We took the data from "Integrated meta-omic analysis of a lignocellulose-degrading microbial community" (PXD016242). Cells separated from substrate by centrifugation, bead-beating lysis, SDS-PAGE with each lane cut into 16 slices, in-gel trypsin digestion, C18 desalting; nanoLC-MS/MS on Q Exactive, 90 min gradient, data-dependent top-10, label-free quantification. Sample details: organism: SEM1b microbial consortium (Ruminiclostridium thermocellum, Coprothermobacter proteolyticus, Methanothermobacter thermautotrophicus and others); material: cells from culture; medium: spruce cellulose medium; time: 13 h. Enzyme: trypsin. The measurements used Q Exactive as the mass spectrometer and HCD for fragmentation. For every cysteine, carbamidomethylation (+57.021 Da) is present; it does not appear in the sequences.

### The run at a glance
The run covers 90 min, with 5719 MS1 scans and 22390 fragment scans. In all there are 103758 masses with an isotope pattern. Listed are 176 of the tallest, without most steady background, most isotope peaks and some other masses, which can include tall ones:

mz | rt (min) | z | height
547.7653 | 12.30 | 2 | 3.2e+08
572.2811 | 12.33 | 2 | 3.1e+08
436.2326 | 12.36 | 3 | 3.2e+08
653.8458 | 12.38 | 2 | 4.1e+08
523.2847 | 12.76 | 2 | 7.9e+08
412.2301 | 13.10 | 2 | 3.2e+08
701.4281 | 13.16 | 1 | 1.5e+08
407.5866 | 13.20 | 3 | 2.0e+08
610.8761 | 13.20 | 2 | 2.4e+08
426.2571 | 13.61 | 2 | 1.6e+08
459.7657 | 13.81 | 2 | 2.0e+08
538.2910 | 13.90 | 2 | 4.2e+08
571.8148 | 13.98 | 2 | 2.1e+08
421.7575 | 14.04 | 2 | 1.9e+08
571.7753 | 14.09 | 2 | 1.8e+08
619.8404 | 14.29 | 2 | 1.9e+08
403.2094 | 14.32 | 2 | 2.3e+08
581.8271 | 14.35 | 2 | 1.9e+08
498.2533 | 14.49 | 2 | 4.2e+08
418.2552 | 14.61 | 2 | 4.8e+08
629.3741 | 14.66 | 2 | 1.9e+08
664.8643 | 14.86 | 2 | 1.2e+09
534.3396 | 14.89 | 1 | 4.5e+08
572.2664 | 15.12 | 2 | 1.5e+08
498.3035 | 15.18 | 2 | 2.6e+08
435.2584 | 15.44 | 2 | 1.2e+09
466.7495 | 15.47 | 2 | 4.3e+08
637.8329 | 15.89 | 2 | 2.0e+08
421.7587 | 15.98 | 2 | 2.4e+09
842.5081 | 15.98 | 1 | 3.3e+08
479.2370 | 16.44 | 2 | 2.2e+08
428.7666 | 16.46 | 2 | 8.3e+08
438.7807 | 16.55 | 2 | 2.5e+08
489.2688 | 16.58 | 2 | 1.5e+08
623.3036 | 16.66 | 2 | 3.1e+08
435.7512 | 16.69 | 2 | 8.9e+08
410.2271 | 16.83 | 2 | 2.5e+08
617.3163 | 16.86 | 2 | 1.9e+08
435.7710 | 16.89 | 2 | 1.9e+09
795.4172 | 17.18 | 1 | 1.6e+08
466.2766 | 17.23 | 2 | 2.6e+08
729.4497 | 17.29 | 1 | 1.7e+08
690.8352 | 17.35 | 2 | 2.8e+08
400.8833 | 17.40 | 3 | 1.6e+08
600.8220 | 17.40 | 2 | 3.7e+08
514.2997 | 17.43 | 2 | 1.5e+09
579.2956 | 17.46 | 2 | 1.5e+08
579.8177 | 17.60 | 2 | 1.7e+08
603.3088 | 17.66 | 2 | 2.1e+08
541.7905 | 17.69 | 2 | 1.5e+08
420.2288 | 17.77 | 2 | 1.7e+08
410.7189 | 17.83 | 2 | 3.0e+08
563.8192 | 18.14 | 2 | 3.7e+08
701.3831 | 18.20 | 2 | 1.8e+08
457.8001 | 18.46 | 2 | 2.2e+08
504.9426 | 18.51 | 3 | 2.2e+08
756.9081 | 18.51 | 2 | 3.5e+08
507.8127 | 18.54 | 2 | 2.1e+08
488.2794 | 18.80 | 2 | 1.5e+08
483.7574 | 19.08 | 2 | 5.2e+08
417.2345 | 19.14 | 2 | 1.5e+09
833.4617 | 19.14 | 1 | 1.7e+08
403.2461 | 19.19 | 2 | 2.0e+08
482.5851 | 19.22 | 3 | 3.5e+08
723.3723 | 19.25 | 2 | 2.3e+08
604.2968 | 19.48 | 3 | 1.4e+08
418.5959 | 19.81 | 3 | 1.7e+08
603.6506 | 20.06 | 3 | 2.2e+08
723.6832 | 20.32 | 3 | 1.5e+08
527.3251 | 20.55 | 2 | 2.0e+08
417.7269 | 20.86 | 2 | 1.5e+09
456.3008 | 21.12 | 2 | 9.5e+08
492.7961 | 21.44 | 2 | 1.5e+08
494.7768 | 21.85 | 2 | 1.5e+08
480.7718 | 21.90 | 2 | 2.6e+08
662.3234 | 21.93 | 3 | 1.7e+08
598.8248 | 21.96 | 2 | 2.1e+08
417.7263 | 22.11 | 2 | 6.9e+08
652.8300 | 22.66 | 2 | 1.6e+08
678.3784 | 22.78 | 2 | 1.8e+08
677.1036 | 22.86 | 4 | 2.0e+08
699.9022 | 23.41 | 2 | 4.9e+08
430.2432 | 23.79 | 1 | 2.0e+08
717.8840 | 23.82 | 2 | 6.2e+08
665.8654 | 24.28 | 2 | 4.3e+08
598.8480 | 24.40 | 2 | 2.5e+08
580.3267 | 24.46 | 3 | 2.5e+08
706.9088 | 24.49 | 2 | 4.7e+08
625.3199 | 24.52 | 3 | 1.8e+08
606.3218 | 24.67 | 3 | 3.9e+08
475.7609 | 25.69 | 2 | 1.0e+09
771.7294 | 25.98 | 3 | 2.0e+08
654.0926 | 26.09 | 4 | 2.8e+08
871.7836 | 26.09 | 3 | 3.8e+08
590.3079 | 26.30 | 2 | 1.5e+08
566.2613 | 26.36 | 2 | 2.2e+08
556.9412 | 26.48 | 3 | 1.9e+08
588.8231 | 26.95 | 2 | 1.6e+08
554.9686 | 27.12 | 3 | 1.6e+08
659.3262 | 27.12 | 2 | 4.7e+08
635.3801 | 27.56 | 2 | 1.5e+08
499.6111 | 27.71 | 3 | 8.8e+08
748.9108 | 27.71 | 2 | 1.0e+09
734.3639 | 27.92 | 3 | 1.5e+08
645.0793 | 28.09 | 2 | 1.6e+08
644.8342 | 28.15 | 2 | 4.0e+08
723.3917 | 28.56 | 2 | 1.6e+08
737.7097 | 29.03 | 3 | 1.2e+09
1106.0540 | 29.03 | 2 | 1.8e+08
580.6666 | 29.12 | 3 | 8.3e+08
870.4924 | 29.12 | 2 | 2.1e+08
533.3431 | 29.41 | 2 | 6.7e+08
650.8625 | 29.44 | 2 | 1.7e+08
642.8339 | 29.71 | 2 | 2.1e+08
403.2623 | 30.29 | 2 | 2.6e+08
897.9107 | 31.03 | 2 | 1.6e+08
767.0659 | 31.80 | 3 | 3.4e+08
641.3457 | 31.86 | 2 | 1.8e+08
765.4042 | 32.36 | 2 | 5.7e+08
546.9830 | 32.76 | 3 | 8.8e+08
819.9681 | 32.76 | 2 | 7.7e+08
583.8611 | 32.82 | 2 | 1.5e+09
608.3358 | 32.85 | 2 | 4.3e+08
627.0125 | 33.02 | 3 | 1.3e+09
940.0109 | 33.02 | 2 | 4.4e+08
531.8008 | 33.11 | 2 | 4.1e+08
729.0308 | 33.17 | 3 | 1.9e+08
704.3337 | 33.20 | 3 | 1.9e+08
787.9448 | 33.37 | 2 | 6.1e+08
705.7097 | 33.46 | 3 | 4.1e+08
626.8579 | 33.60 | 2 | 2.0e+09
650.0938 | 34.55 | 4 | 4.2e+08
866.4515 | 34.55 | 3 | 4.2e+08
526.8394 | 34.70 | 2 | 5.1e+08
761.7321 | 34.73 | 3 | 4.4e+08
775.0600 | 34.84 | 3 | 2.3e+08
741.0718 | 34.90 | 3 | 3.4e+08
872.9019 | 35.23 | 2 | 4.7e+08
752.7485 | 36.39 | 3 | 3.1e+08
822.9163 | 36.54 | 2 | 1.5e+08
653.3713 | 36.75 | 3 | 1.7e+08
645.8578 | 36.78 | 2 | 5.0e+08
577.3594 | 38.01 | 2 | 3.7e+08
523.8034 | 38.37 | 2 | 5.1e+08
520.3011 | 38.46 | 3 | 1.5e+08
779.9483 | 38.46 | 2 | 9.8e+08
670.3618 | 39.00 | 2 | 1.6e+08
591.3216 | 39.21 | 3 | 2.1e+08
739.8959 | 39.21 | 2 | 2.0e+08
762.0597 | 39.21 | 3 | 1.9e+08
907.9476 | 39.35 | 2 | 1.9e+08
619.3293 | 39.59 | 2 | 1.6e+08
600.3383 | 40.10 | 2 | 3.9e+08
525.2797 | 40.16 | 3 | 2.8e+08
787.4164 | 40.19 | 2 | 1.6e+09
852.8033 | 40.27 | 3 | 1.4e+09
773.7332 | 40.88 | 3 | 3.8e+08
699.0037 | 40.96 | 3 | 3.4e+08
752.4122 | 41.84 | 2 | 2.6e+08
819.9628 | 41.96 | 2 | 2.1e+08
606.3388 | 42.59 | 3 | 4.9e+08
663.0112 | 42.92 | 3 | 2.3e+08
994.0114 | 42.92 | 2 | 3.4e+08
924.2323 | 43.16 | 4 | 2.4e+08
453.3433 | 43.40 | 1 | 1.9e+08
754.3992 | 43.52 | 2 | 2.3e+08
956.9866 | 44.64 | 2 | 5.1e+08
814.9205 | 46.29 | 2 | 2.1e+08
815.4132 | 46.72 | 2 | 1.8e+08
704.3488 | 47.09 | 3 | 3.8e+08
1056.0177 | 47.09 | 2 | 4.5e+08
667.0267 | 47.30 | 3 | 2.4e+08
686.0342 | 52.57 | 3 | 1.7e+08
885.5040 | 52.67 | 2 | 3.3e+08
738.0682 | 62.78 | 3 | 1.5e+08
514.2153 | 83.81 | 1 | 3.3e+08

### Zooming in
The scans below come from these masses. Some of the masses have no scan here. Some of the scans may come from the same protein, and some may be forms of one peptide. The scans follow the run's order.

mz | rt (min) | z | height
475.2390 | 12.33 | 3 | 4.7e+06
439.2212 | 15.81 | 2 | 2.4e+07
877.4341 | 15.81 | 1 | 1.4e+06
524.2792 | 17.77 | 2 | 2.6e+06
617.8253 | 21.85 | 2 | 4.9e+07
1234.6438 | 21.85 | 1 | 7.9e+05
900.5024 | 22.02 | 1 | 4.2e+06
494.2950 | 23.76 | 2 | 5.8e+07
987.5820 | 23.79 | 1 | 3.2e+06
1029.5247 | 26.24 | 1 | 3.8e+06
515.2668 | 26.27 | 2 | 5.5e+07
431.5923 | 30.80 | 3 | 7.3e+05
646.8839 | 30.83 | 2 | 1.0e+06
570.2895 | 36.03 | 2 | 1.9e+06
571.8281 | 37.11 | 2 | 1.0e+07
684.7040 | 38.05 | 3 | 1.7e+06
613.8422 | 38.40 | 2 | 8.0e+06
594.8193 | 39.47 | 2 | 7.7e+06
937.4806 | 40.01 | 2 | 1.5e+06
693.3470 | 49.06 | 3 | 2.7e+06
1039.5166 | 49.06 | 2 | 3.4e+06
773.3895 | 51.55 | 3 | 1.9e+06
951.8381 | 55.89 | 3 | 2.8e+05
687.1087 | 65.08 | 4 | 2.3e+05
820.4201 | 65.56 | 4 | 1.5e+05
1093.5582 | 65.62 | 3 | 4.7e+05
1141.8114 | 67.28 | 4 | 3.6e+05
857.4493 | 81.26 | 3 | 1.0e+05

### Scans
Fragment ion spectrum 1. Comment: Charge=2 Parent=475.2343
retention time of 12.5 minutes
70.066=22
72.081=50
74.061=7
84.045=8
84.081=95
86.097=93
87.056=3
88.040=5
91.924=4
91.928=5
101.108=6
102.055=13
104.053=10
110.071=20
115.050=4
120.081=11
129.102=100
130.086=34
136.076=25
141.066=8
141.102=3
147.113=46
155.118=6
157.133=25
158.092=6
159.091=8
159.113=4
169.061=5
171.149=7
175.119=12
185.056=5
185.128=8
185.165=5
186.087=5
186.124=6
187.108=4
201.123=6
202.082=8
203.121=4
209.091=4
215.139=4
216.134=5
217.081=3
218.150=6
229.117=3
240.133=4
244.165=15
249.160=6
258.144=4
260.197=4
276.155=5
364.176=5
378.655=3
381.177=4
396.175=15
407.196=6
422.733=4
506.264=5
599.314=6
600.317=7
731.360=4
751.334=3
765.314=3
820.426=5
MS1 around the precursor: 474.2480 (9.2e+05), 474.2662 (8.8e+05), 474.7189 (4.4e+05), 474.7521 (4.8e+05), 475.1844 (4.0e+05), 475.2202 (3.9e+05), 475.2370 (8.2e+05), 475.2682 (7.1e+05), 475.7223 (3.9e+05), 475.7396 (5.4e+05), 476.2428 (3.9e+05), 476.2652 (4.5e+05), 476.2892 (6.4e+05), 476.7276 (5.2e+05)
Identified fragments: 72.08 (imm V), 84.05 (imm E-H2O), 84.08 (imm K-NH3), 86.10 (imm L/I), 87.06 (imm N), 101.11 (imm K), 102.06 (imm E), 104.05 (imm M), 129.10 (y1-H2O), 130.09 (y1-NH3), 147.11 (y1), 185.06 (b2-NH3), 202.08 (b2), 258.14 (y2-H2O), 276.16 (y2), 407.20 (y3), 506.26 (y4), 731.36 (y6-NH3)
Top hit: SNEIVMEK (prob. 80%)

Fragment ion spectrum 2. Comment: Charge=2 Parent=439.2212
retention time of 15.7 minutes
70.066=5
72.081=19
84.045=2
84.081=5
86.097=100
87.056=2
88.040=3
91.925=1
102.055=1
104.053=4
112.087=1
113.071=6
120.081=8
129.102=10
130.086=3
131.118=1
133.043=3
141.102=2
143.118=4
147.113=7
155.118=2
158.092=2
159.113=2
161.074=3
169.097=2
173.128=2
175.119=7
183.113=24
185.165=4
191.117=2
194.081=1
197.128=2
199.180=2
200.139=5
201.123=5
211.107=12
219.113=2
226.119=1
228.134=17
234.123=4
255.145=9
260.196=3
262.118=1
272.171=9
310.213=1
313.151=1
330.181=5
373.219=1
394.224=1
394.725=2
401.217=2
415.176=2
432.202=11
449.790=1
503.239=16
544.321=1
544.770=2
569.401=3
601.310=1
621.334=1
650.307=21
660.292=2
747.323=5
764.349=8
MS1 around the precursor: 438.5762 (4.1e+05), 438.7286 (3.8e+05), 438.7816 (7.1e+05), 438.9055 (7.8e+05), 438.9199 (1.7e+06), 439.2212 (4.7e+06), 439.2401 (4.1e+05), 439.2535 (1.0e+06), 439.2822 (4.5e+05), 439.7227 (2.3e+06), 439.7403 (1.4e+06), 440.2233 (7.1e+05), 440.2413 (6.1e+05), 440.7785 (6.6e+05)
Identified fragments: 70.07 (imm P), 86.10 (imm L/I), 87.06 (imm N), 112.09 (imm R-NH3), 120.08 (imm F), 133.04 (imm C(cam)), 158.09 (y1-NH3), 175.12 (y1), 191.12 (internal-FA-CO), 200.14 (a2), 211.11 (b2-NH3), 219.11 (internal-FA), 228.13 (b2), 234.12 (internal-NF-CO), 255.15 (y2-NH3), 262.12 (internal-NF), 272.17 (y2), 415.18 (y3-NH3), 432.20 (y3), 503.24 (y4), 650.31 (y5), 747.32 (y6-NH3), 764.35 (y6)
Top hit: LNFACPR (prob. 99%)

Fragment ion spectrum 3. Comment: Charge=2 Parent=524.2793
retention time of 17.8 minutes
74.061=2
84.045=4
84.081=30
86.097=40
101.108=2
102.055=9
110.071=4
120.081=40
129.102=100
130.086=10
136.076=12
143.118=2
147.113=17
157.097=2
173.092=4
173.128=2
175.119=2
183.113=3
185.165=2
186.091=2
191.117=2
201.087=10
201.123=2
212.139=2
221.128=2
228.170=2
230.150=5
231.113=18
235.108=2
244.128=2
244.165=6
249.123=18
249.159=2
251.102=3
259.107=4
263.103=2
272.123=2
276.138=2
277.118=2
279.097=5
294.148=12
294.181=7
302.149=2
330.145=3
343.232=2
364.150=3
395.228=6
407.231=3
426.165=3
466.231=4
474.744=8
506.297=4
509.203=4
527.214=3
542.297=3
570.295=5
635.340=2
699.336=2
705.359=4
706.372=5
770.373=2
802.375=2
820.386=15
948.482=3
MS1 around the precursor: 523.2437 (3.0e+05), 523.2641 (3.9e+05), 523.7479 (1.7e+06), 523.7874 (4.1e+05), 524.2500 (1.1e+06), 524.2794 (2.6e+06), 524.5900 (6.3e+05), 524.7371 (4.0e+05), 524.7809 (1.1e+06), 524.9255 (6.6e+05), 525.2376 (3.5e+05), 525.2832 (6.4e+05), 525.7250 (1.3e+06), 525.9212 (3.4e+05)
Identified fragments: 74.06 (imm T), 84.08 (imm K-NH3), 101.11 (imm K), 120.08 (imm F), 129.10 (y1-H2O), 130.09 (y1-NH3), 136.08 (imm Y), 147.11 (y1), 228.17 (b2), 294.18 (y2), 395.23 (y3), 426.17 (internal-DYF), 466.23 (y7-NH3++), 474.74 (y7++), 527.21 (internal-DYFT), 542.30 (y4), 705.36 (y5), 802.38 (y6-H2O), 820.39 (y6), 948.48 (y7)
Top hit: VKDYFTFK (prob. 99%)

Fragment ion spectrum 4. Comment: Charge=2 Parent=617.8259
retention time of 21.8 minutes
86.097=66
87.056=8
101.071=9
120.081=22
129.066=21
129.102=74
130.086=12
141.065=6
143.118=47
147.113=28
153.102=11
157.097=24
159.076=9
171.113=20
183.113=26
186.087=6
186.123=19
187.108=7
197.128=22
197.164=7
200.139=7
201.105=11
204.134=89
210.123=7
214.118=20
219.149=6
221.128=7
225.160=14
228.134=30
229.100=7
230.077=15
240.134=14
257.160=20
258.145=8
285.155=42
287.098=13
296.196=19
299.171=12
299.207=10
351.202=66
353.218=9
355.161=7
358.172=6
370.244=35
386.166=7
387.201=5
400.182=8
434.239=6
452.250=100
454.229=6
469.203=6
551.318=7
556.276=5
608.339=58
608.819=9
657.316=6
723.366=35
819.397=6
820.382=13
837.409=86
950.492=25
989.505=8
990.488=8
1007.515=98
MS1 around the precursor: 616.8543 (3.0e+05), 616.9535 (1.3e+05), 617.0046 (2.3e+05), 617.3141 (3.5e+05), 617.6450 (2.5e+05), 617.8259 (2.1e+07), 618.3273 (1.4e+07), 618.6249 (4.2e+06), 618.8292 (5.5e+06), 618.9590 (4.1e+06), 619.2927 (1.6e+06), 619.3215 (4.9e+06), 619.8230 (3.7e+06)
Identified fragments: 86.10 (imm L/I), 87.06 (imm N), 101.07 (a2), 120.08 (imm F), 129.07 (b2), 129.10 (y1-H2O), 130.09 (y1-NH3), 143.12 (internal-GL-CO), 147.11 (y1), 157.10 (internal-GV), 171.11 (internal-GL), 186.12 (y2-H2O), 187.11 (y2-NH3), 200.14 (a3), 204.13 (y2), 210.12 (b3-H2O), 214.12 (internal-GVG), 228.13 (b3), 230.08 (internal-ND), 240.13 (internal-GVT-H2O), 257.16 (a4), 258.15 (internal-GVT), 285.16 (b4), 287.10 (internal-NDG), 351.20 (y3), 386.17 (internal-NDGV), 400.18 (internal-GLND), 434.24 (y4-H2O), 452.25 (y4), 551.32 (y5), 608.34 (y6), 608.82 (precursor-H2O++), 723.37 (y7), 819.40 (y8-H2O), 820.38 (y8-NH3), 837.41 (y8), 950.49 (y9), 989.51 (y10-H2O), 990.49 (y10-NH3), 1007.52 (y10)
Top hit: AGVGLNDGVTFGK (prob. 99%)

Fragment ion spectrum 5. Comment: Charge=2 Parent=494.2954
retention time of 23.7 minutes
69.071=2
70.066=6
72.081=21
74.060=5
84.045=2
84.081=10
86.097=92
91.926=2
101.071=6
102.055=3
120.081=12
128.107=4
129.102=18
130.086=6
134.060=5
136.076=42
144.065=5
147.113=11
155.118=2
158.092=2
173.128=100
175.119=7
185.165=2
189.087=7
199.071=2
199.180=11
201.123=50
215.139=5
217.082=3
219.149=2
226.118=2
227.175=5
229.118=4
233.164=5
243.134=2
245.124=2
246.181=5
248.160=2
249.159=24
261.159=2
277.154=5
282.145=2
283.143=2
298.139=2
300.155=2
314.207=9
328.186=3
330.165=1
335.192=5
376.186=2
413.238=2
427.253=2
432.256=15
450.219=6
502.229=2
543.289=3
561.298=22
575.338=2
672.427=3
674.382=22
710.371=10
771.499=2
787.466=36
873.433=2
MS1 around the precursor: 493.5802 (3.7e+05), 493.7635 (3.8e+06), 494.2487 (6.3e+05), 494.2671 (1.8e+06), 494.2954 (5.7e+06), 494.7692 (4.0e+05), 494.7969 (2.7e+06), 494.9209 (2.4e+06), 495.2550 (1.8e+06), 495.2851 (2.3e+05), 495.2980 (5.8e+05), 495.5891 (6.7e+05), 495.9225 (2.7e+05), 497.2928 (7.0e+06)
Identified fragments: 72.08 (imm V), 74.06 (a1), 84.05 (imm E-H2O), 86.10 (imm L/I), 102.06 (imm E), 158.09 (y1-NH3), 173.13 (a2), 175.12 (y1), 199.18 (internal-LL-CO), 201.12 (b2), 215.14 (internal-LE-CO), 227.18 (internal-LL), 243.13 (internal-LE), 245.12 (y2-NH3), 282.15 (internal-LEG-H2O), 300.16 (internal-LEG), 314.21 (b3), 413.24 (internal-LLEG), 432.26 (y4), 543.29 (y5-H2O), 561.30 (y5), 674.38 (y6), 787.47 (y7)
Top hit: TVLLEGLSR (prob. 99%)

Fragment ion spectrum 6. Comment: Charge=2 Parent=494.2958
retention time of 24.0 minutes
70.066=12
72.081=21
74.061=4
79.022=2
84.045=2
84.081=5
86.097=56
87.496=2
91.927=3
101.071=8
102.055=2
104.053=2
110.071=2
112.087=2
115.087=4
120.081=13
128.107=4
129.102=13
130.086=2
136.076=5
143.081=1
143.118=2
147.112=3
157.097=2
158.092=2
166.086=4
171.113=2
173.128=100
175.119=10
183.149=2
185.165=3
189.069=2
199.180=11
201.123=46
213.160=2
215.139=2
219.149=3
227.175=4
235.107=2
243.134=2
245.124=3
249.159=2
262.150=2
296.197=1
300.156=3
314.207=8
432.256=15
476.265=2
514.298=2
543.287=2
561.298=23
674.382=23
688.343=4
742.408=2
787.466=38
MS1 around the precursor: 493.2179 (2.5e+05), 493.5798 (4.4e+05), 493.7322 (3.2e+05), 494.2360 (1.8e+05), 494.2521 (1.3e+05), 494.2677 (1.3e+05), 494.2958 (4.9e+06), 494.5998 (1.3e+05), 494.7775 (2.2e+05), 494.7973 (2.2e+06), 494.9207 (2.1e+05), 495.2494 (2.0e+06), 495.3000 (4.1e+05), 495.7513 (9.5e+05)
The same precursor as scan 5 and at about the same time. Shared peaks include that scan's b2, b3, y1, y4, y5, y6 and y7.
Identified fragments: 72.08 (imm V), 74.06 (a1), 84.05 (imm E-H2O), 86.10 (imm L/I), 102.06 (imm E), 112.09 (imm R-NH3), 143.12 (internal-GL-CO), 158.09 (y1-NH3), 171.11 (internal-GL), 173.13 (a2), 175.12 (y1), 185.17 (internal-VL-CO), 199.18 (internal-LL-CO), 201.12 (b2), 213.16 (internal-VL), 215.14 (internal-LE-CO), 227.18 (internal-LL), 243.13 (internal-LE), 245.12 (y2-NH3), 262.15 (y2), 296.20 (b3-H2O), 300.16 (internal-LEG), 314.21 (b3), 432.26 (y4), 543.29 (y5-H2O), 561.30 (y5), 674.38 (y6), 787.47 (y7)
Top hit: TVLLEGLSR (prob. 99%)

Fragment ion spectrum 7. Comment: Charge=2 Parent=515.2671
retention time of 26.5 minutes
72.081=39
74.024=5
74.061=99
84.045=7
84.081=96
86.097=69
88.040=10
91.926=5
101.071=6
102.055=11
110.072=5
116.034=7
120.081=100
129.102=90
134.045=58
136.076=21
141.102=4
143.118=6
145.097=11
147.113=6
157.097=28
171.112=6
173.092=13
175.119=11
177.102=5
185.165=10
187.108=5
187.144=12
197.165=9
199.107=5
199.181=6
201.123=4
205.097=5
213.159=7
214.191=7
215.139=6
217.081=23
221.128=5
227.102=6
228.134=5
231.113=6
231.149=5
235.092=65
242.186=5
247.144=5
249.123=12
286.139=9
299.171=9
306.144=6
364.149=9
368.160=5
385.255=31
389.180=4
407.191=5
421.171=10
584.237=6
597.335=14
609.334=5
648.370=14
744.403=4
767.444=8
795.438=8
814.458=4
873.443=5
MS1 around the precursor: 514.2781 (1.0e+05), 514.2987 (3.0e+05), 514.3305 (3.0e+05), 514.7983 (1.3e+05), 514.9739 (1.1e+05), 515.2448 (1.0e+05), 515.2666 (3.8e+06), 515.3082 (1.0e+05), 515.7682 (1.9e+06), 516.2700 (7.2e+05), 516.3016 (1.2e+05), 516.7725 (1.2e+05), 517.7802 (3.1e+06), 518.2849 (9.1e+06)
Identified fragments: 72.08 (imm V), 84.05 (imm E-H2O), 86.10 (imm L/I), 88.04 (imm D), 102.06 (imm E), 120.08 (imm F), 129.10 (a2), 157.10 (b2), 175.12 (y1), 286.14 (b3), 299.17 (y5++), 385.26 (y3), 597.34 (y5), 744.40 (y6), 873.44 (y7)
Top hit: GVEFPDPIR (prob. 90%)

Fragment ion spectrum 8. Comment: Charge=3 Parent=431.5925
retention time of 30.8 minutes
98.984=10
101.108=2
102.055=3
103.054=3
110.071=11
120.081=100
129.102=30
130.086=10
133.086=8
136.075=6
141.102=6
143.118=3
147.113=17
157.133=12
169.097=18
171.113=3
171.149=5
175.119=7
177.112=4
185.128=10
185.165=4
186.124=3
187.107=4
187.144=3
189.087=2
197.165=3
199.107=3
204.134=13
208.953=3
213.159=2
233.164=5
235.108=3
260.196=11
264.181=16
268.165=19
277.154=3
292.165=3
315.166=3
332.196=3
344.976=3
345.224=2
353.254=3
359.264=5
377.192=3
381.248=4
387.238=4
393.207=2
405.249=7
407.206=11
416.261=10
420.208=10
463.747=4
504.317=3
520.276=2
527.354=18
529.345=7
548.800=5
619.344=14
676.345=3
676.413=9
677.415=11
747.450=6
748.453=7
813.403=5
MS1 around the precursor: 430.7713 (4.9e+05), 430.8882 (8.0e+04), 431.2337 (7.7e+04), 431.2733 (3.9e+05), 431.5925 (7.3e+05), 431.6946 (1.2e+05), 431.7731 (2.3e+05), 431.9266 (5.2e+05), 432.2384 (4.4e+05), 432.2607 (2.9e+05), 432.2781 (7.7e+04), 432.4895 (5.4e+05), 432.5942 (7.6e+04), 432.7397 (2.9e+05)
Identified fragments: 101.11 (a1), 120.08 (imm F), 129.10 (y1-H2O), 130.09 (y1-NH3), 136.08 (imm Y), 141.10 (internal-PA-CO), 143.12 (internal-AV-CO), 147.11 (y1), 169.10 (internal-PA), 171.11 (internal-AV), 185.17 (internal-LV-CO), 213.16 (internal-LV), 260.20 (y2), 264.18 (y5++), 268.17 (internal-PAV), 277.15 (internal-YL), 292.17 (b2), 359.26 (y3), 381.25 (internal-PAVL), 387.24 (b3-H2O), 405.25 (b3), 504.32 (b4), 527.35 (y5), 619.34 (b5)
Top hit: KYLVDFPAVLK (prob. 99%)

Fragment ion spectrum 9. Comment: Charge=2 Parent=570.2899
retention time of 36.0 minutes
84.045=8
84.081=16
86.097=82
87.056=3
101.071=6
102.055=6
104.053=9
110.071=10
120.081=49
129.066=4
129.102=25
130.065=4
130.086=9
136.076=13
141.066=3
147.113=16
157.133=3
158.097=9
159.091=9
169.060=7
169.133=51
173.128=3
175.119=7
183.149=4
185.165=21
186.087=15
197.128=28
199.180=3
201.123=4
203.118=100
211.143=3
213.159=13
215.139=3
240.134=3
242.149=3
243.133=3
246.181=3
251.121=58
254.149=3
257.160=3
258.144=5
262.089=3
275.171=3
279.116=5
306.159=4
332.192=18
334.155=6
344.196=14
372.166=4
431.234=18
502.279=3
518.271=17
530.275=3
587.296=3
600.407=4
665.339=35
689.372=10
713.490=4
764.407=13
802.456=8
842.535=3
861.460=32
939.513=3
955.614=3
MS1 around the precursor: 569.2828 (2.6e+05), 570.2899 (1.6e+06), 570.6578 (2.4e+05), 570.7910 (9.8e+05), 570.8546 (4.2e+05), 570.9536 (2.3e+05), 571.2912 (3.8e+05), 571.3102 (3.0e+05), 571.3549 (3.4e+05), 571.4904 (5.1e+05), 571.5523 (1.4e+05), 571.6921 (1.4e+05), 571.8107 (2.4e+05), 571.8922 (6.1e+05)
Identified fragments: 84.05 (imm Q-NH3), 84.08 (imm K-NH3), 101.07 (imm Q), 104.05 (imm M), 120.08 (imm F), 129.10 (y1-H2O), 130.09 (y1-NH3), 147.11 (y1), 159.09 (imm W), 251.12 (a2), 257.16 (y2-H2O), 258.14 (y2-NH3), 275.17 (y2), 279.12 (b2), 332.19 (y3), 344.20 (internal-PVF), 372.17 (internal-WGQ), 431.23 (y7++), 518.27 (y4), 530.28 (internal-PVFW), 587.30 (internal-PVFWG), 665.34 (y5), 764.41 (y6), 861.46 (y7)
Top hit: FMPVFWGQK (prob. 99%)

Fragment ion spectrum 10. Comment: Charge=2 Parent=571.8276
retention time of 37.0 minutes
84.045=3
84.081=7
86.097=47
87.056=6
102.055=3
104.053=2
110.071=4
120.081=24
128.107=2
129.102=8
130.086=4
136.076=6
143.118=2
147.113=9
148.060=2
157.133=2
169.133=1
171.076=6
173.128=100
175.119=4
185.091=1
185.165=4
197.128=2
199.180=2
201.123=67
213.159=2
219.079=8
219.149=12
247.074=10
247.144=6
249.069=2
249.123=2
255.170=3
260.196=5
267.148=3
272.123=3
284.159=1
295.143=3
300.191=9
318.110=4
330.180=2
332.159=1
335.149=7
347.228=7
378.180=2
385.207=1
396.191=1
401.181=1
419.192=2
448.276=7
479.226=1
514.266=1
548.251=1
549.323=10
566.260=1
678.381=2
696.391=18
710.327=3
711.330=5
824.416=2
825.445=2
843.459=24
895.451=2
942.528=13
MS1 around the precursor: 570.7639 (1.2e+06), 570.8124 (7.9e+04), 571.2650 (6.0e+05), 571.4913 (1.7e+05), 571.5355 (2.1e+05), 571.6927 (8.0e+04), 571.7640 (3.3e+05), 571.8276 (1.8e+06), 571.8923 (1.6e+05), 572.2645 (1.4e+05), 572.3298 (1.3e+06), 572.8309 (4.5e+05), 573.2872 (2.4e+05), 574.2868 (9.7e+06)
Identified fragments: 84.08 (imm K-NH3), 86.10 (imm L/I), 120.08 (imm F), 129.10 (y1-H2O), 130.09 (y1-NH3), 147.11 (y1), 173.13 (a2), 185.17 (internal-LV-CO), 201.12 (b2), 213.16 (internal-LV), 219.15 (internal-VF-CO), 247.14 (internal-VF), 249.12 (internal-FT), 260.20 (y2), 267.15 (internal-FF-CO), 295.14 (internal-FF), 300.19 (b3), 347.23 (y3), 378.18 (internal-FFT-H2O), 396.19 (internal-FFT), 448.28 (y4), 549.32 (y5), 678.38 (y6-H2O), 696.39 (y6), 825.45 (y7-H2O), 843.46 (y7), 942.53 (y8)
Top hit: SLVFFTTSLK (prob. 99%)

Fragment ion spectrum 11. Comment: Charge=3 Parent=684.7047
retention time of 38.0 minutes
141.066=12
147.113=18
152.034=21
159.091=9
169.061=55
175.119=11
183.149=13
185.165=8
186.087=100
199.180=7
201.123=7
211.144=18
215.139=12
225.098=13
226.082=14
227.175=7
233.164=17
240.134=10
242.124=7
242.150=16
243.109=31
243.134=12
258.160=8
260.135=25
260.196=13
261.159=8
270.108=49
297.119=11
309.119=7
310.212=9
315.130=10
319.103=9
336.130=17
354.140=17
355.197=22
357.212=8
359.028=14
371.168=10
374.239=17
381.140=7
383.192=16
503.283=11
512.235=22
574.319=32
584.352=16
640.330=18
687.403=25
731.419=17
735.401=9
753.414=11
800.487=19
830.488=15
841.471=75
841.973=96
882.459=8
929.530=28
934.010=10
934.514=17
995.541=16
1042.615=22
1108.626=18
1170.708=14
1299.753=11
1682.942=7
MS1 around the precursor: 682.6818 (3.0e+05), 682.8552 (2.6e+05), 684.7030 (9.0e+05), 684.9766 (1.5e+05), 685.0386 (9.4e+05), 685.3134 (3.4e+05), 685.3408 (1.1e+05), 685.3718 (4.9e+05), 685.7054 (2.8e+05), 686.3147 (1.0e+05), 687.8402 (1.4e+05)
Identified fragments: 147.11 (y1), 169.06 (b2-NH3), 186.09 (b2), 199.18 (internal-LL-CO), 215.14 (internal-IE-CO), 225.10 (b3-H2O), 226.08 (b3-NH3), 227.18 (internal-LL), 243.11 (b3), 243.13 (internal-IE), 260.20 (y2), 270.11 (internal-PGD), 297.12 (internal-AEN-H2O), 315.13 (internal-AEN), 354.14 (b4-NH3), 357.21 (y3-NH3), 371.17 (b4), 374.24 (y3), 383.19 (internal-PGDI), 503.28 (y4), 512.24 (internal-PGDIE), 574.32 (y5), 640.33 (internal-PGDIEK), 687.40 (y6), 800.49 (y7), 841.47 (y15++), 841.97 (y15++ isotope), 929.53 (y8), 934.01 (y17++), 934.51 (y17++ isotope), 1042.62 (y9), 1170.71 (y10), 1299.75 (y11)
Top hit: GQGQPGDIEKLELLAENIK (prob. 99%)

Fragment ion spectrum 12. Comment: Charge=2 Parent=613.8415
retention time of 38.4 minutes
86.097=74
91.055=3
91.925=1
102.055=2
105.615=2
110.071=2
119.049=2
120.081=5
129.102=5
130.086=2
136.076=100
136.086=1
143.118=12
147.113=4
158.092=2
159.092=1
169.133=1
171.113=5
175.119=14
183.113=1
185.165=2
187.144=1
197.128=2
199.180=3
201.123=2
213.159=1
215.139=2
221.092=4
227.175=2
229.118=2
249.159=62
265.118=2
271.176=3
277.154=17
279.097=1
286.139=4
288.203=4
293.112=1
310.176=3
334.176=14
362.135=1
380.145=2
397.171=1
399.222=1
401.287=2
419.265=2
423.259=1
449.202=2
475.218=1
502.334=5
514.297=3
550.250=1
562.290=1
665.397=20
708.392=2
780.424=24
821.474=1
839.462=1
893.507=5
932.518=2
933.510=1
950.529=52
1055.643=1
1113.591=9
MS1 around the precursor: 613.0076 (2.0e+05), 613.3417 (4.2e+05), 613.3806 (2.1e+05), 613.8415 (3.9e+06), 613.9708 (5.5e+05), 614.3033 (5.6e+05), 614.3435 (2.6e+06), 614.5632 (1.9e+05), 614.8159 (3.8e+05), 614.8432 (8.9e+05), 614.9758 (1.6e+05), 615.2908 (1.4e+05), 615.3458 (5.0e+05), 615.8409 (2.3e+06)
Identified fragments: 86.10 (imm L/I), 102.06 (imm E), 129.10 (y1-H2O), 130.09 (y1-NH3), 136.08 (imm Y), 143.12 (internal-LG-CO), 147.11 (y1), 171.11 (internal-LG), 199.18 (internal-LI-CO), 201.12 (internal-DL-CO), 227.18 (internal-LI), 229.12 (internal-DL), 249.16 (a2), 265.12 (internal-YE-CO), 277.15 (b2), 286.14 (internal-LGD), 293.11 (internal-YE), 310.18 (y2), 399.22 (internal-LGDL), 423.26 (y3), 708.39 (y6), 821.47 (y7), 1113.59 (y9)
Top hit: LYELGDLIYK (prob. 90%)

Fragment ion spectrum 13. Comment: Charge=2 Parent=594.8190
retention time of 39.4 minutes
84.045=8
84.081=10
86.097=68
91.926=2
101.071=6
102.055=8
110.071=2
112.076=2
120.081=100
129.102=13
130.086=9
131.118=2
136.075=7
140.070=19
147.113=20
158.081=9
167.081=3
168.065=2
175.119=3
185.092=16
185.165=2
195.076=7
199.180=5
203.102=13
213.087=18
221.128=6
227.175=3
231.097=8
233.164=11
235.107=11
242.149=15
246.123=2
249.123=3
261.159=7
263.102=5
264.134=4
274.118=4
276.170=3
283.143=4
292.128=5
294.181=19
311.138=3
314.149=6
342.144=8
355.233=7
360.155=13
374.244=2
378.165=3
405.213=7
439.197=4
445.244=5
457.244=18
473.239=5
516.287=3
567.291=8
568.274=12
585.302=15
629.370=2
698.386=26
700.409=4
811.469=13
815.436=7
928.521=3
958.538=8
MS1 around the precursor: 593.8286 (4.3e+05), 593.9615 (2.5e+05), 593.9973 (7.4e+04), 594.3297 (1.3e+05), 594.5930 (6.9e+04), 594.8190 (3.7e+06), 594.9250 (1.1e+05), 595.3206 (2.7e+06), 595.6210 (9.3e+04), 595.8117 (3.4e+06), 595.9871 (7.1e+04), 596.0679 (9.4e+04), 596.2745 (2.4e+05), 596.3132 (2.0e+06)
Identified fragments: 84.05 (imm E-H2O), 84.08 (imm K-NH3), 86.10 (imm L/I), 101.07 (imm Q), 102.06 (a1), 120.08 (imm F), 129.10 (y1-H2O), 130.09 (y1-NH3), 136.08 (imm Y), 147.11 (y1), 199.18 (internal-LI-CO), 203.10 (a2), 213.09 (b2-H2O), 221.13 (internal-TF-CO), 227.18 (internal-LI), 231.10 (b2), 233.16 (internal-FL-CO), 242.15 (internal-IQ), 249.12 (internal-TF), 261.16 (internal-FL), 264.13 (internal-QY-CO), 276.17 (y2-H2O), 283.14 (internal-YF-CO), 292.13 (internal-QY), 294.18 (y2), 311.14 (internal-YF), 355.23 (internal-LIQ), 360.16 (b3-H2O), 374.24 (internal-FLI), 378.17 (b3), 405.21 (internal-IQY), 439.20 (internal-QYF), 457.24 (y3), 473.24 (b4-H2O), 567.29 (y4-H2O), 568.27 (y4-NH3), 585.30 (y4), 698.39 (y5), 811.47 (y6), 958.54 (y7)
Top hit: ETFLIQYFK (prob. 99%)

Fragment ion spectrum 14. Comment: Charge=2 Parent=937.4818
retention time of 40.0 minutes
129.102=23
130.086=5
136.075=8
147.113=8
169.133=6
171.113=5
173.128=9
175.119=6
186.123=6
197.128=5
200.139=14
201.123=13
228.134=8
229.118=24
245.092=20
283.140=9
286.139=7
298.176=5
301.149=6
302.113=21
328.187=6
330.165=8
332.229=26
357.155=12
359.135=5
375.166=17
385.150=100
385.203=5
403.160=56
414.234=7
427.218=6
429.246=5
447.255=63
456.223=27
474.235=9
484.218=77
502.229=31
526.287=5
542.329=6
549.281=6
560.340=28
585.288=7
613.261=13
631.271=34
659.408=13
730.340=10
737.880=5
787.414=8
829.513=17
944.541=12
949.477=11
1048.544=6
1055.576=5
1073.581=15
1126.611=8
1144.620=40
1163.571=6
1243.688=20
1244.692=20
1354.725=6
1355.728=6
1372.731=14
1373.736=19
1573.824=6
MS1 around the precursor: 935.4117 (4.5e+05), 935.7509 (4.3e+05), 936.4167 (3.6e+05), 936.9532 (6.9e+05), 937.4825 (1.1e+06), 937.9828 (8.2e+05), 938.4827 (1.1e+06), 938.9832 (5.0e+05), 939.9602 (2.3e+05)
Identified fragments: nothing assigned
Top hit: unidentified

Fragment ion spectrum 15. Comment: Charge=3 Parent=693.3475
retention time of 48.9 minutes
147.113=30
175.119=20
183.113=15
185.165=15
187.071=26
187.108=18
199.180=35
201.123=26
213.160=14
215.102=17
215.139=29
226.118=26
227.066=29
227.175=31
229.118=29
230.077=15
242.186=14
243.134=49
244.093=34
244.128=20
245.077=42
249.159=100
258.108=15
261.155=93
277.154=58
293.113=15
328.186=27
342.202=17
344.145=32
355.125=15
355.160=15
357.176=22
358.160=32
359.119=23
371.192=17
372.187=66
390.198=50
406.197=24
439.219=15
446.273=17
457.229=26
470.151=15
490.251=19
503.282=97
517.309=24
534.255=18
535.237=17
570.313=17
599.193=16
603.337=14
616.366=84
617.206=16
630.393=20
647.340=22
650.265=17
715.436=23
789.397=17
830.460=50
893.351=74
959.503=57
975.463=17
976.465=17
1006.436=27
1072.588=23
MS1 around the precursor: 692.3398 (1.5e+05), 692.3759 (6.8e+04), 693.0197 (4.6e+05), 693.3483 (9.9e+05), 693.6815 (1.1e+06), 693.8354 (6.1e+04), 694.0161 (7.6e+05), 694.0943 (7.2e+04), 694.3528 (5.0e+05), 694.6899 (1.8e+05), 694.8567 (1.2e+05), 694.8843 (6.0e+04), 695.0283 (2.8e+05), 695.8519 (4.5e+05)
Identified fragments: 147.11 (y1), 185.17 (internal-VI-CO), 187.11 (internal-DV-CO), 199.18 (internal-LL-CO), 201.12 (internal-DL-CO), 213.16 (internal-VI), 215.10 (internal-DV), 215.14 (internal-LE-CO), 227.07 (internal-ED-H2O), 227.18 (internal-LL), 229.12 (internal-DL), 243.13 (internal-LE), 244.09 (internal-DQ), 244.13 (y2-NH3), 245.08 (internal-ED), 249.16 (a2), 261.16 (y2), 277.15 (b2), 293.11 (internal-YE), 328.19 (internal-DVI), 342.20 (internal-DLL), 344.15 (internal-EDV), 357.18 (internal-QDL), 358.16 (internal-LED), 359.12 (internal-DQD), 372.19 (y3-H2O), 390.20 (y3), 406.20 (b3), 457.23 (internal-LEDV), 503.28 (y4), 535.24 (b4), 616.37 (y5), 650.27 (b5), 715.44 (y6), 830.46 (y7), 893.35 (b7), 959.50 (y8), 1006.44 (b8), 1072.59 (y9)
Top hit: LYEEDQDLLEDVIIENK (prob. 99%)

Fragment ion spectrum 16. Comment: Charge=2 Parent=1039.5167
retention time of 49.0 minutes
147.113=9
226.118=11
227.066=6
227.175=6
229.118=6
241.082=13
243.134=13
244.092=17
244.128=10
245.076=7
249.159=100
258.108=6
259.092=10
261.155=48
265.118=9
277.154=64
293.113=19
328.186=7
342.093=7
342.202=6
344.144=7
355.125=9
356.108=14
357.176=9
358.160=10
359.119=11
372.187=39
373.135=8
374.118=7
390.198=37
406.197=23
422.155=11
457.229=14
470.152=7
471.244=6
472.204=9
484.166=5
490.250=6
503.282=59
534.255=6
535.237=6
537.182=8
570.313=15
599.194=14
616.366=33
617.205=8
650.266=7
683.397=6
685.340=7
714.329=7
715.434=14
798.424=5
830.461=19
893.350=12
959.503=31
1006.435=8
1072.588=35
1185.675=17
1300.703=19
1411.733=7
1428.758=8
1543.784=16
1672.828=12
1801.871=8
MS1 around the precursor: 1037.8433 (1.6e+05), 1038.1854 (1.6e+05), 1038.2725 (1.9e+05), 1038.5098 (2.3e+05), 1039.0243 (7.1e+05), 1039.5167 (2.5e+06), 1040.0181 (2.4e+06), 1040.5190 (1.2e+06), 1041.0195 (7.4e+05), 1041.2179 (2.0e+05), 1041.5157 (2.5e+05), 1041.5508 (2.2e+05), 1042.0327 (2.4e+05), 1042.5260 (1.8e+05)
Same neutral mass as scan 15, in a different charge state and at about the same time. The peaks in common include that scan's y2, y3, y4, y5, y6, y7, y8 and y9.
Identified fragments: 147.11 (y1), 227.07 (internal-ED-H2O), 227.18 (internal-LL), 229.12 (internal-DL), 241.08 (internal-EE-H2O), 243.13 (internal-LE), 244.09 (internal-DQ), 244.13 (y2-NH3), 245.08 (internal-ED), 249.16 (a2), 259.09 (internal-EE), 261.16 (y2), 265.12 (internal-YE-CO), 277.15 (b2), 293.11 (internal-YE), 328.19 (internal-DVI), 342.20 (internal-DLL), 344.14 (internal-EDV), 355.13 (internal-EDQ-H2O), 356.11 (internal-EED-H2O), 357.18 (internal-QDL), 358.16 (internal-LED), 359.12 (internal-DQD), 372.19 (y3-H2O), 373.14 (internal-EDQ), 374.12 (internal-EED), 390.20 (y3), 406.20 (b3), 422.16 (internal-YEE), 457.23 (internal-LEDV), 471.24 (internal-DLLE), 472.20 (internal-DQDL), 503.28 (y4), 535.24 (b4), 537.18 (internal-YEED), 616.37 (y5), 650.27 (b5), 715.43 (y6), 830.46 (y7), 893.35 (b7), 959.50 (y8), 1006.44 (b8), 1072.59 (y9), 1185.68 (y10), 1300.70 (y11), 1411.73 (y12-NH3), 1428.76 (y12), 1543.78 (y13), 1672.83 (y14), 1801.87 (y15)
Top hit: LYEEDQDLLEDVIIENK (prob. 99%)

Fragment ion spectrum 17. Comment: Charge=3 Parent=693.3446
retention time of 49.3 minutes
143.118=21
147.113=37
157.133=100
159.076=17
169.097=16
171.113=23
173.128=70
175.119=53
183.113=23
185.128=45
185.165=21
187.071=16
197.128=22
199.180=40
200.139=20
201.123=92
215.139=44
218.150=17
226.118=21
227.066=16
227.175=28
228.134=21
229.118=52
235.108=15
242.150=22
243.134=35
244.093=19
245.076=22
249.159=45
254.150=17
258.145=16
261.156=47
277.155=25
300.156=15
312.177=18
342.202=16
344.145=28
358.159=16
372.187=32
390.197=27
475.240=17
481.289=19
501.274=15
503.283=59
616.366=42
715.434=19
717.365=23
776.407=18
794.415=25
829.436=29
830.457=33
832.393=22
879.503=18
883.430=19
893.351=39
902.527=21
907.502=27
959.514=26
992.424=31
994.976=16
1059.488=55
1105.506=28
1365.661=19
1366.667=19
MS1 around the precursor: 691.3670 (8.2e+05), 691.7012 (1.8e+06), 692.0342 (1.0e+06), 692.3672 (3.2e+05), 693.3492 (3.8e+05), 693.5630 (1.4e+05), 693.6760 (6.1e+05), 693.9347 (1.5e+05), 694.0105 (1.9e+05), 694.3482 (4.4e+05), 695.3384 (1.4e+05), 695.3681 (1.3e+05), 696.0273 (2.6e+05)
The same neutral mass as scan 16, in a different charge state and at about the same time. Recurring here: scan 16's b7, y1, y2, y3, y4, y5, y6 and y7.
Identified fragments: 147.11 (y1), 249.16 (a2), 261.16 (y2), 277.16 (b2), 342.20 (internal-DLL), 344.15 (internal-EDV), 358.16 (internal-LED), 372.19 (y3-H2O), 390.20 (y3), 503.28 (y4), 616.37 (y5), 715.43 (y6), 830.46 (y7), 893.35 (b7)
Top hit: LYEEDQDLLEDVIIENK (prob. 99%)

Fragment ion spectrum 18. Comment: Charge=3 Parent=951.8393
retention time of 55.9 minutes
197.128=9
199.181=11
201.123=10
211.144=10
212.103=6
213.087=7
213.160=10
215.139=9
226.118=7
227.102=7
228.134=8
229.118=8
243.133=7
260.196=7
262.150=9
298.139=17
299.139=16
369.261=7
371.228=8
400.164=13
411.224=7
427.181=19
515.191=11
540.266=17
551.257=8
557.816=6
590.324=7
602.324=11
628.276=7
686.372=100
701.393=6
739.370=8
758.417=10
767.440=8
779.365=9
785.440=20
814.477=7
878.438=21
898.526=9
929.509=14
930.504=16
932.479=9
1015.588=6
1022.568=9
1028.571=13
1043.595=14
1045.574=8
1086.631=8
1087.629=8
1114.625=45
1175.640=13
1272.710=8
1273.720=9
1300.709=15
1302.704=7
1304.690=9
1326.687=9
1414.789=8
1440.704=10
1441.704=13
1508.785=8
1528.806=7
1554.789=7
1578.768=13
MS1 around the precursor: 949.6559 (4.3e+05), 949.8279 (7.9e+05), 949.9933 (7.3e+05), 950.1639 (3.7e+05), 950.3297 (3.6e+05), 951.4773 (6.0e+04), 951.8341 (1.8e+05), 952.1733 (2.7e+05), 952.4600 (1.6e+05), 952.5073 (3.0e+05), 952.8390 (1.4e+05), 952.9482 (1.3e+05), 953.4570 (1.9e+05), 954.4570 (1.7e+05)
Identified fragments: 213.16 (b2), 260.20 (y2), 298.14 (internal-PEA), 369.26 (b3), 371.23 (y3-H2O), 427.18 (internal-PAEE), 540.27 (internal-PAEEL), 557.82 (b10++), 686.37 (y6), 767.44 (b7), 785.44 (y7), 898.53 (y8), 930.50 (b8), 1015.59 (a9), 1043.60 (b9), 1086.63 (a10), 1087.63 (a10 isotope), 1114.63 (b10), 1272.71 (a11), 1273.72 (a11 isotope), 1300.71 (b11), 1440.70 (y13), 1441.70 (y13 isotope), 1528.81 (b13)
Top hit: VIRPEATYLAWLDCN(-17.03)GLLVPAEELK (prob. 70%)

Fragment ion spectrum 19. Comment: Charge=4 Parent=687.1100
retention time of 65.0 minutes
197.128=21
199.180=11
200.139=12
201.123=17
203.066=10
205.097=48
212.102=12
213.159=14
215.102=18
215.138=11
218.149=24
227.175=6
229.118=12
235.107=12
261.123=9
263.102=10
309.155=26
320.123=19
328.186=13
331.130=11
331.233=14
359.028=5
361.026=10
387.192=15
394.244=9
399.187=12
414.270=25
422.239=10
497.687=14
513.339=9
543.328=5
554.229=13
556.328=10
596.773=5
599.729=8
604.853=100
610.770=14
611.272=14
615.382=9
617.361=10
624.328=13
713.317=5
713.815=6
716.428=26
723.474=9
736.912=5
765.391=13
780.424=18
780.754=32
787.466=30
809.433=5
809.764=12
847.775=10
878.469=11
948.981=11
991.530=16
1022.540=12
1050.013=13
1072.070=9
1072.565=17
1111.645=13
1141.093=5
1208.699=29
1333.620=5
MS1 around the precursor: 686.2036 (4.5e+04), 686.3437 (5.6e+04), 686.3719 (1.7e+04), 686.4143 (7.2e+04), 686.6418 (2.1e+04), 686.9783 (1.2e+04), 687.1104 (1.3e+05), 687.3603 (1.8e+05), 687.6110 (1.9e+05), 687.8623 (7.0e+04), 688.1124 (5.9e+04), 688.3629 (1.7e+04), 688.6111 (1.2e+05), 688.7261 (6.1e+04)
Identified fragments: nothing assigned
Top hit: unknown

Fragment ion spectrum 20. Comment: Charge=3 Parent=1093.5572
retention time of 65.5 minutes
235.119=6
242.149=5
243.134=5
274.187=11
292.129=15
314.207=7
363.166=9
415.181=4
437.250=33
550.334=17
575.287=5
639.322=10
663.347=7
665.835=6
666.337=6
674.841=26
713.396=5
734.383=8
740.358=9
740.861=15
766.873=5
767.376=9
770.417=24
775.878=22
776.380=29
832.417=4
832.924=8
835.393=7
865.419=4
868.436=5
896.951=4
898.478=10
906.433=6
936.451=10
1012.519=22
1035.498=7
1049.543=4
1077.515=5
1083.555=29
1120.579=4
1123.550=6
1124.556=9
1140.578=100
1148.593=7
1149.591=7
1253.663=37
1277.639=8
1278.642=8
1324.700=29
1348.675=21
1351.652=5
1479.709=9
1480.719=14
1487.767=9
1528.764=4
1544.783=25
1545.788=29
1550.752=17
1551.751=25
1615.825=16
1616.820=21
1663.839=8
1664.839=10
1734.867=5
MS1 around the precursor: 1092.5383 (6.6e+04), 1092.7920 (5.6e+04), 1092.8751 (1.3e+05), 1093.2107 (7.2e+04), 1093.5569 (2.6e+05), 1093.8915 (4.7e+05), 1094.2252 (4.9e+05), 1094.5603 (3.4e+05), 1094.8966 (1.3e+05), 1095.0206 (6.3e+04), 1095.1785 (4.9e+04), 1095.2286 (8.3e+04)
Identified fragments: 235.12 (internal-PH), 242.15 (internal-IAG), 243.13 (internal-LE), 274.19 (y2), 292.13 (internal-AGY), 314.21 (b3), 363.17 (internal-AGYA), 415.18 (internal-LEGD), 437.25 (y3), 550.33 (y4), 639.32 (b12++), 663.35 (internal-PHSVLE), 665.84 (b13-H2O++), 666.34 (b13-H2O++ isotope), 674.84 (b13++), 713.40 (y5), 740.36 (b14++), 740.86 (b14++ isotope), 766.87 (b15-H2O++), 767.38 (b15-H2O++ isotope), 770.42 (y6), 775.88 (b15++), 776.38 (b15++ isotope), 832.42 (b16++), 832.92 (b16++ isotope), 898.48 (y7), 1012.52 (y8), 1083.56 (y9), 1123.55 (y10-NH3), 1140.58 (y10), 1148.59 (b11), 1149.59 (b11 isotope), 1253.66 (y11), 1277.64 (b12), 1278.64 (b12 isotope), 1324.70 (y12), 1348.68 (b13), 1479.71 (b14), 1480.72 (b14 isotope), 1487.77 (y13), 1544.78 (y14), 1545.79 (y14 isotope), 1550.75 (b15), 1551.75 (b15 isotope), 1615.83 (y15), 1616.82 (y15 isotope), 1663.84 (b16), 1664.84 (b16 isotope), 1734.87 (b17)
Top hit: SILEGDPHSVLEAMAIAGYAIGANQGYIYVR (prob. 99%)

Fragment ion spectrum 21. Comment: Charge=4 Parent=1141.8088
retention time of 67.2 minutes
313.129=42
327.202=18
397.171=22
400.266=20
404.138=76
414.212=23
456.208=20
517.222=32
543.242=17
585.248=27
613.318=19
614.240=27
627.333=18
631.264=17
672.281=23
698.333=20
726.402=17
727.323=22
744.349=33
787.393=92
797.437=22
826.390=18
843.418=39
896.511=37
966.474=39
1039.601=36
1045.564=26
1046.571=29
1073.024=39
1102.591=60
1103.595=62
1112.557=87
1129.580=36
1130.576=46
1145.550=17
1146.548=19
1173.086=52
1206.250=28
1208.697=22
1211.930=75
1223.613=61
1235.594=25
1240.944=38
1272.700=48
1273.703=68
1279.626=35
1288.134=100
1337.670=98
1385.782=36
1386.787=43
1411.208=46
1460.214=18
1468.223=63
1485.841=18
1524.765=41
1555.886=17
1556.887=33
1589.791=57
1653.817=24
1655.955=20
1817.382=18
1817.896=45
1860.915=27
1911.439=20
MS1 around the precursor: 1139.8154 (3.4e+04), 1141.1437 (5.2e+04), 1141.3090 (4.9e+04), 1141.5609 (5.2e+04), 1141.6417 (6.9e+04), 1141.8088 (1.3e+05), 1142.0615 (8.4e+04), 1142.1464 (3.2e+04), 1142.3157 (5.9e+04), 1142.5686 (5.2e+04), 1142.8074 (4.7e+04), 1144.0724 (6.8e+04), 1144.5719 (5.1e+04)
Identified fragments: 327.20 (internal-NIV), 400.27 (y3), 404.14 (b3), 414.21 (internal-WIN), 517.22 (b4), 614.24 (b5-NH3), 631.26 (b5), 727.32 (b6-NH3), 744.35 (b6), 787.39 (y6), 826.39 (b7-NH3), 843.42 (b7), 966.47 (y16++), 1073.02 (y18++), 1112.56 (y9), 1129.58 (y19++), 1173.09 (y20++), 1211.93 (y31+++), 1223.61 (y21++), 1279.63 (y22-NH3++), 1288.13 (y22++), 1337.67 (y23++), 1411.21 (y24++), 1468.22 (y25++), 1524.77 (y26++), 1653.82 (y28++), 1817.38 (y31++), 1817.90 (y31++ isotope)
Top hit: GCWINIVSPTEQ(+0.98)ELNFVETSLNVSSNFLRDPLDEEEKPR isolated at M+1 (prob. 60%); GCWINIVSPTEQELNFVETSLNVSSNFLRDPLDEEEKPR isolated at M+2 (prob. 20%); GCWINIVSPTEQELN(+0.98)FVETSLNVSSNFLRDPLDEEEKPR isolated at M+1 (prob. 10%)
The extra dalton could be deamidation or an isotope peak.

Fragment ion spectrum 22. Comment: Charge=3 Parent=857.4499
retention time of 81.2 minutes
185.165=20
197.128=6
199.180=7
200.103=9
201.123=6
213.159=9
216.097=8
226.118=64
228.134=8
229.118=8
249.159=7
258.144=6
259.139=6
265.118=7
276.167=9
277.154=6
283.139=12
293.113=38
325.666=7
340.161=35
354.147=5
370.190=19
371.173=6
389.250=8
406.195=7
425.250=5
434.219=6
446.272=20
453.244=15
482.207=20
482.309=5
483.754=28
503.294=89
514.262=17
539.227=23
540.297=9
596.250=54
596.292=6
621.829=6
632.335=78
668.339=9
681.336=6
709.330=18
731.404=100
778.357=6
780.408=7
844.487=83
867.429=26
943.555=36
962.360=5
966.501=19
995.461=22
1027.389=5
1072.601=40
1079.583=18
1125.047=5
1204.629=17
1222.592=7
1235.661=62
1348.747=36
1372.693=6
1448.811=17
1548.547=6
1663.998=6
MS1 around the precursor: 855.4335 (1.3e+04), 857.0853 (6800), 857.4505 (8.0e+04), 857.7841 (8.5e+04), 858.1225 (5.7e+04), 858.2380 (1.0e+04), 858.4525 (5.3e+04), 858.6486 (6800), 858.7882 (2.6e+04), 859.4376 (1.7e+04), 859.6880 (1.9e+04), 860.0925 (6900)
Identified fragments: 185.17 (internal-VI-CO), 200.10 (internal-QA), 201.12 (internal-LS), 213.16 (internal-VI), 216.10 (internal-SQ), 228.13 (internal-QV), 229.12 (internal-EV), 249.16 (internal-IY-CO), 258.14 (internal-GLS), 259.14 (y2-NH3), 265.12 (internal-YE-CO), 276.17 (y2), 277.15 (internal-IY), 293.11 (internal-YE), 371.17 (b3), 389.25 (y3), 406.20 (internal-IYE), 446.27 (y4), 482.21 (b4), 503.29 (y5), 539.23 (b5), 596.25 (b6), 632.34 (y6), 681.34 (a7), 709.33 (b7), 731.40 (y7), 778.36 (b8-H2O), 844.49 (y8), 943.56 (y9), 995.46 (b10), 1072.60 (y10), 1222.59 (b12), 1235.66 (y11), 1348.75 (y12)
Top hit: CLPQ(-17.03)GGLSQAQVIYEVIVEGGITR (prob. 70%)

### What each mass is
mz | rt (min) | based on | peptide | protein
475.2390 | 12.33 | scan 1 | SNEIVMEK (uncertain) | Mg2 transporter protein CorA family protein (A3DHI8), if the peptide is right
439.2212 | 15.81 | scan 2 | LNFACPR | cysteine-S-conjugate beta-lyase (A3DJ70)
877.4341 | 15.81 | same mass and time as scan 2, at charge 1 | LNFACPR | cysteine-S-conjugate beta-lyase (A3DJ70)
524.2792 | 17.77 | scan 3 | VKDYFTFK | Mg2 transporter protein CorA family protein (A3DHI8)
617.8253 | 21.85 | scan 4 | AGVGLNDGVTFGK | cysteine-S-conjugate beta-lyase (A3DJ70)
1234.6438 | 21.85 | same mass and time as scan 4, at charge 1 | AGVGLNDGVTFGK | cysteine-S-conjugate beta-lyase (A3DJ70)
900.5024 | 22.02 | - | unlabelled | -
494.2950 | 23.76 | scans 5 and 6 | TVLLEGLSR | cysteine-S-conjugate beta-lyase (A3DJ70)
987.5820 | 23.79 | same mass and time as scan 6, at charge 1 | TVLLEGLSR | cysteine-S-conjugate beta-lyase (A3DJ70)
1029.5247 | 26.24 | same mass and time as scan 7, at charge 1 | GVEFPDPIR | AAA+ ATPase domain-containing protein (A3DC44)
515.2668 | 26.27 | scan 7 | GVEFPDPIR | AAA+ ATPase domain-containing protein (A3DC44)
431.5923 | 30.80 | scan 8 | KYLVDFPAVLK | AAA+ ATPase domain-containing protein (A3DC44)
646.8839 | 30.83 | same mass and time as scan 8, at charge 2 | KYLVDFPAVLK | AAA+ ATPase domain-containing protein (A3DC44)
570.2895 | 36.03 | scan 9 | FMPVFWGQK | DUF3048 domain-containing protein (A3DBR7)
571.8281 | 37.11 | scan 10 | SLVFFTTSLK | Mg2 transporter protein CorA family protein (A3DHI8)
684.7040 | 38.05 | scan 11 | GQGQPGDIEKLELLAENIK | nuoF2
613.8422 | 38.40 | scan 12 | LYELGDLIYK | AAA+ ATPase domain-containing protein (A3DC44)
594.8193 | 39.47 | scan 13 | ETFLIQYFK | Mg2 transporter protein CorA family protein (A3DHI8)
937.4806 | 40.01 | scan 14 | unlabelled | -
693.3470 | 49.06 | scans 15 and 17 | LYEEDQDLLEDVIIENK | Mg2 transporter protein CorA family protein (A3DHI8)
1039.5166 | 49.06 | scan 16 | LYEEDQDLLEDVIIENK | Mg2 transporter protein CorA family protein (A3DHI8)
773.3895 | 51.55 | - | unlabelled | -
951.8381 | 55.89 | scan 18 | VIRPEATYLAWLDCN(-17.03)GLLVPAEELK (uncertain) | cysteine-S-conjugate beta-lyase (A3DJ70), if the peptide is right
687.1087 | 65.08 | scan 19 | unlabelled | -
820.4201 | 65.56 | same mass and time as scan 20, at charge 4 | SILEGDPHSVLEAMAIAGYAIGANQGYIYVR | nuoF2
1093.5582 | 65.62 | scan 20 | SILEGDPHSVLEAMAIAGYAIGANQGYIYVR | nuoF2
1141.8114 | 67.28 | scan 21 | GCWINIVSPTEQ(+0.98)ELNFVETSLNVSSNFLRDPLDEEEKPR isolated at M+1 (uncertain) | Mg2 transporter protein CorA family protein (A3DHI8)
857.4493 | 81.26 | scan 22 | CLPQ(-17.03)GGLSQAQVIYEVIVEGGITR (uncertain) | DUF3048 domain-containing protein (A3DBR7), if the peptide is right

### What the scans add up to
- Scans 2, 4, 5 and 6: 3 peptides of cysteine-S-conjugate beta-lyase (Cthe_2800, A3DJ70, Acetivibrio thermocellus). These scans cover residues 348-360 and 368-383 of its 393 residues. Scan 18 may belong here too.
- Scans 3, 10, 13, 15, 16, 17 and 21: 5 peptides of Mg2 transporter protein CorA family protein (Cthe_2215, A3DHI8, Acetivibrio thermocellus). These scans cover residues 23-61, 108-116, 120-127, 179-188 and 205-221 of its 315 residues. Scan 1 may belong here too.
- Scans 7, 8 and 12: 3 peptides of AAA+ ATPase domain-containing protein (Cthe_0284, A3DC44, Acetivibrio thermocellus). These scans cover residues 32-41, 212-220 and 284-294 of its 452 residues.
- Scans 11 and 20: 2 peptides of NADH-quinone oxidoreductase subunit F 2 (nuoF2, L7VN90, Thermoclostridium stercorarium). These scans cover residues 206-236 and 477-495 of its 597 residues.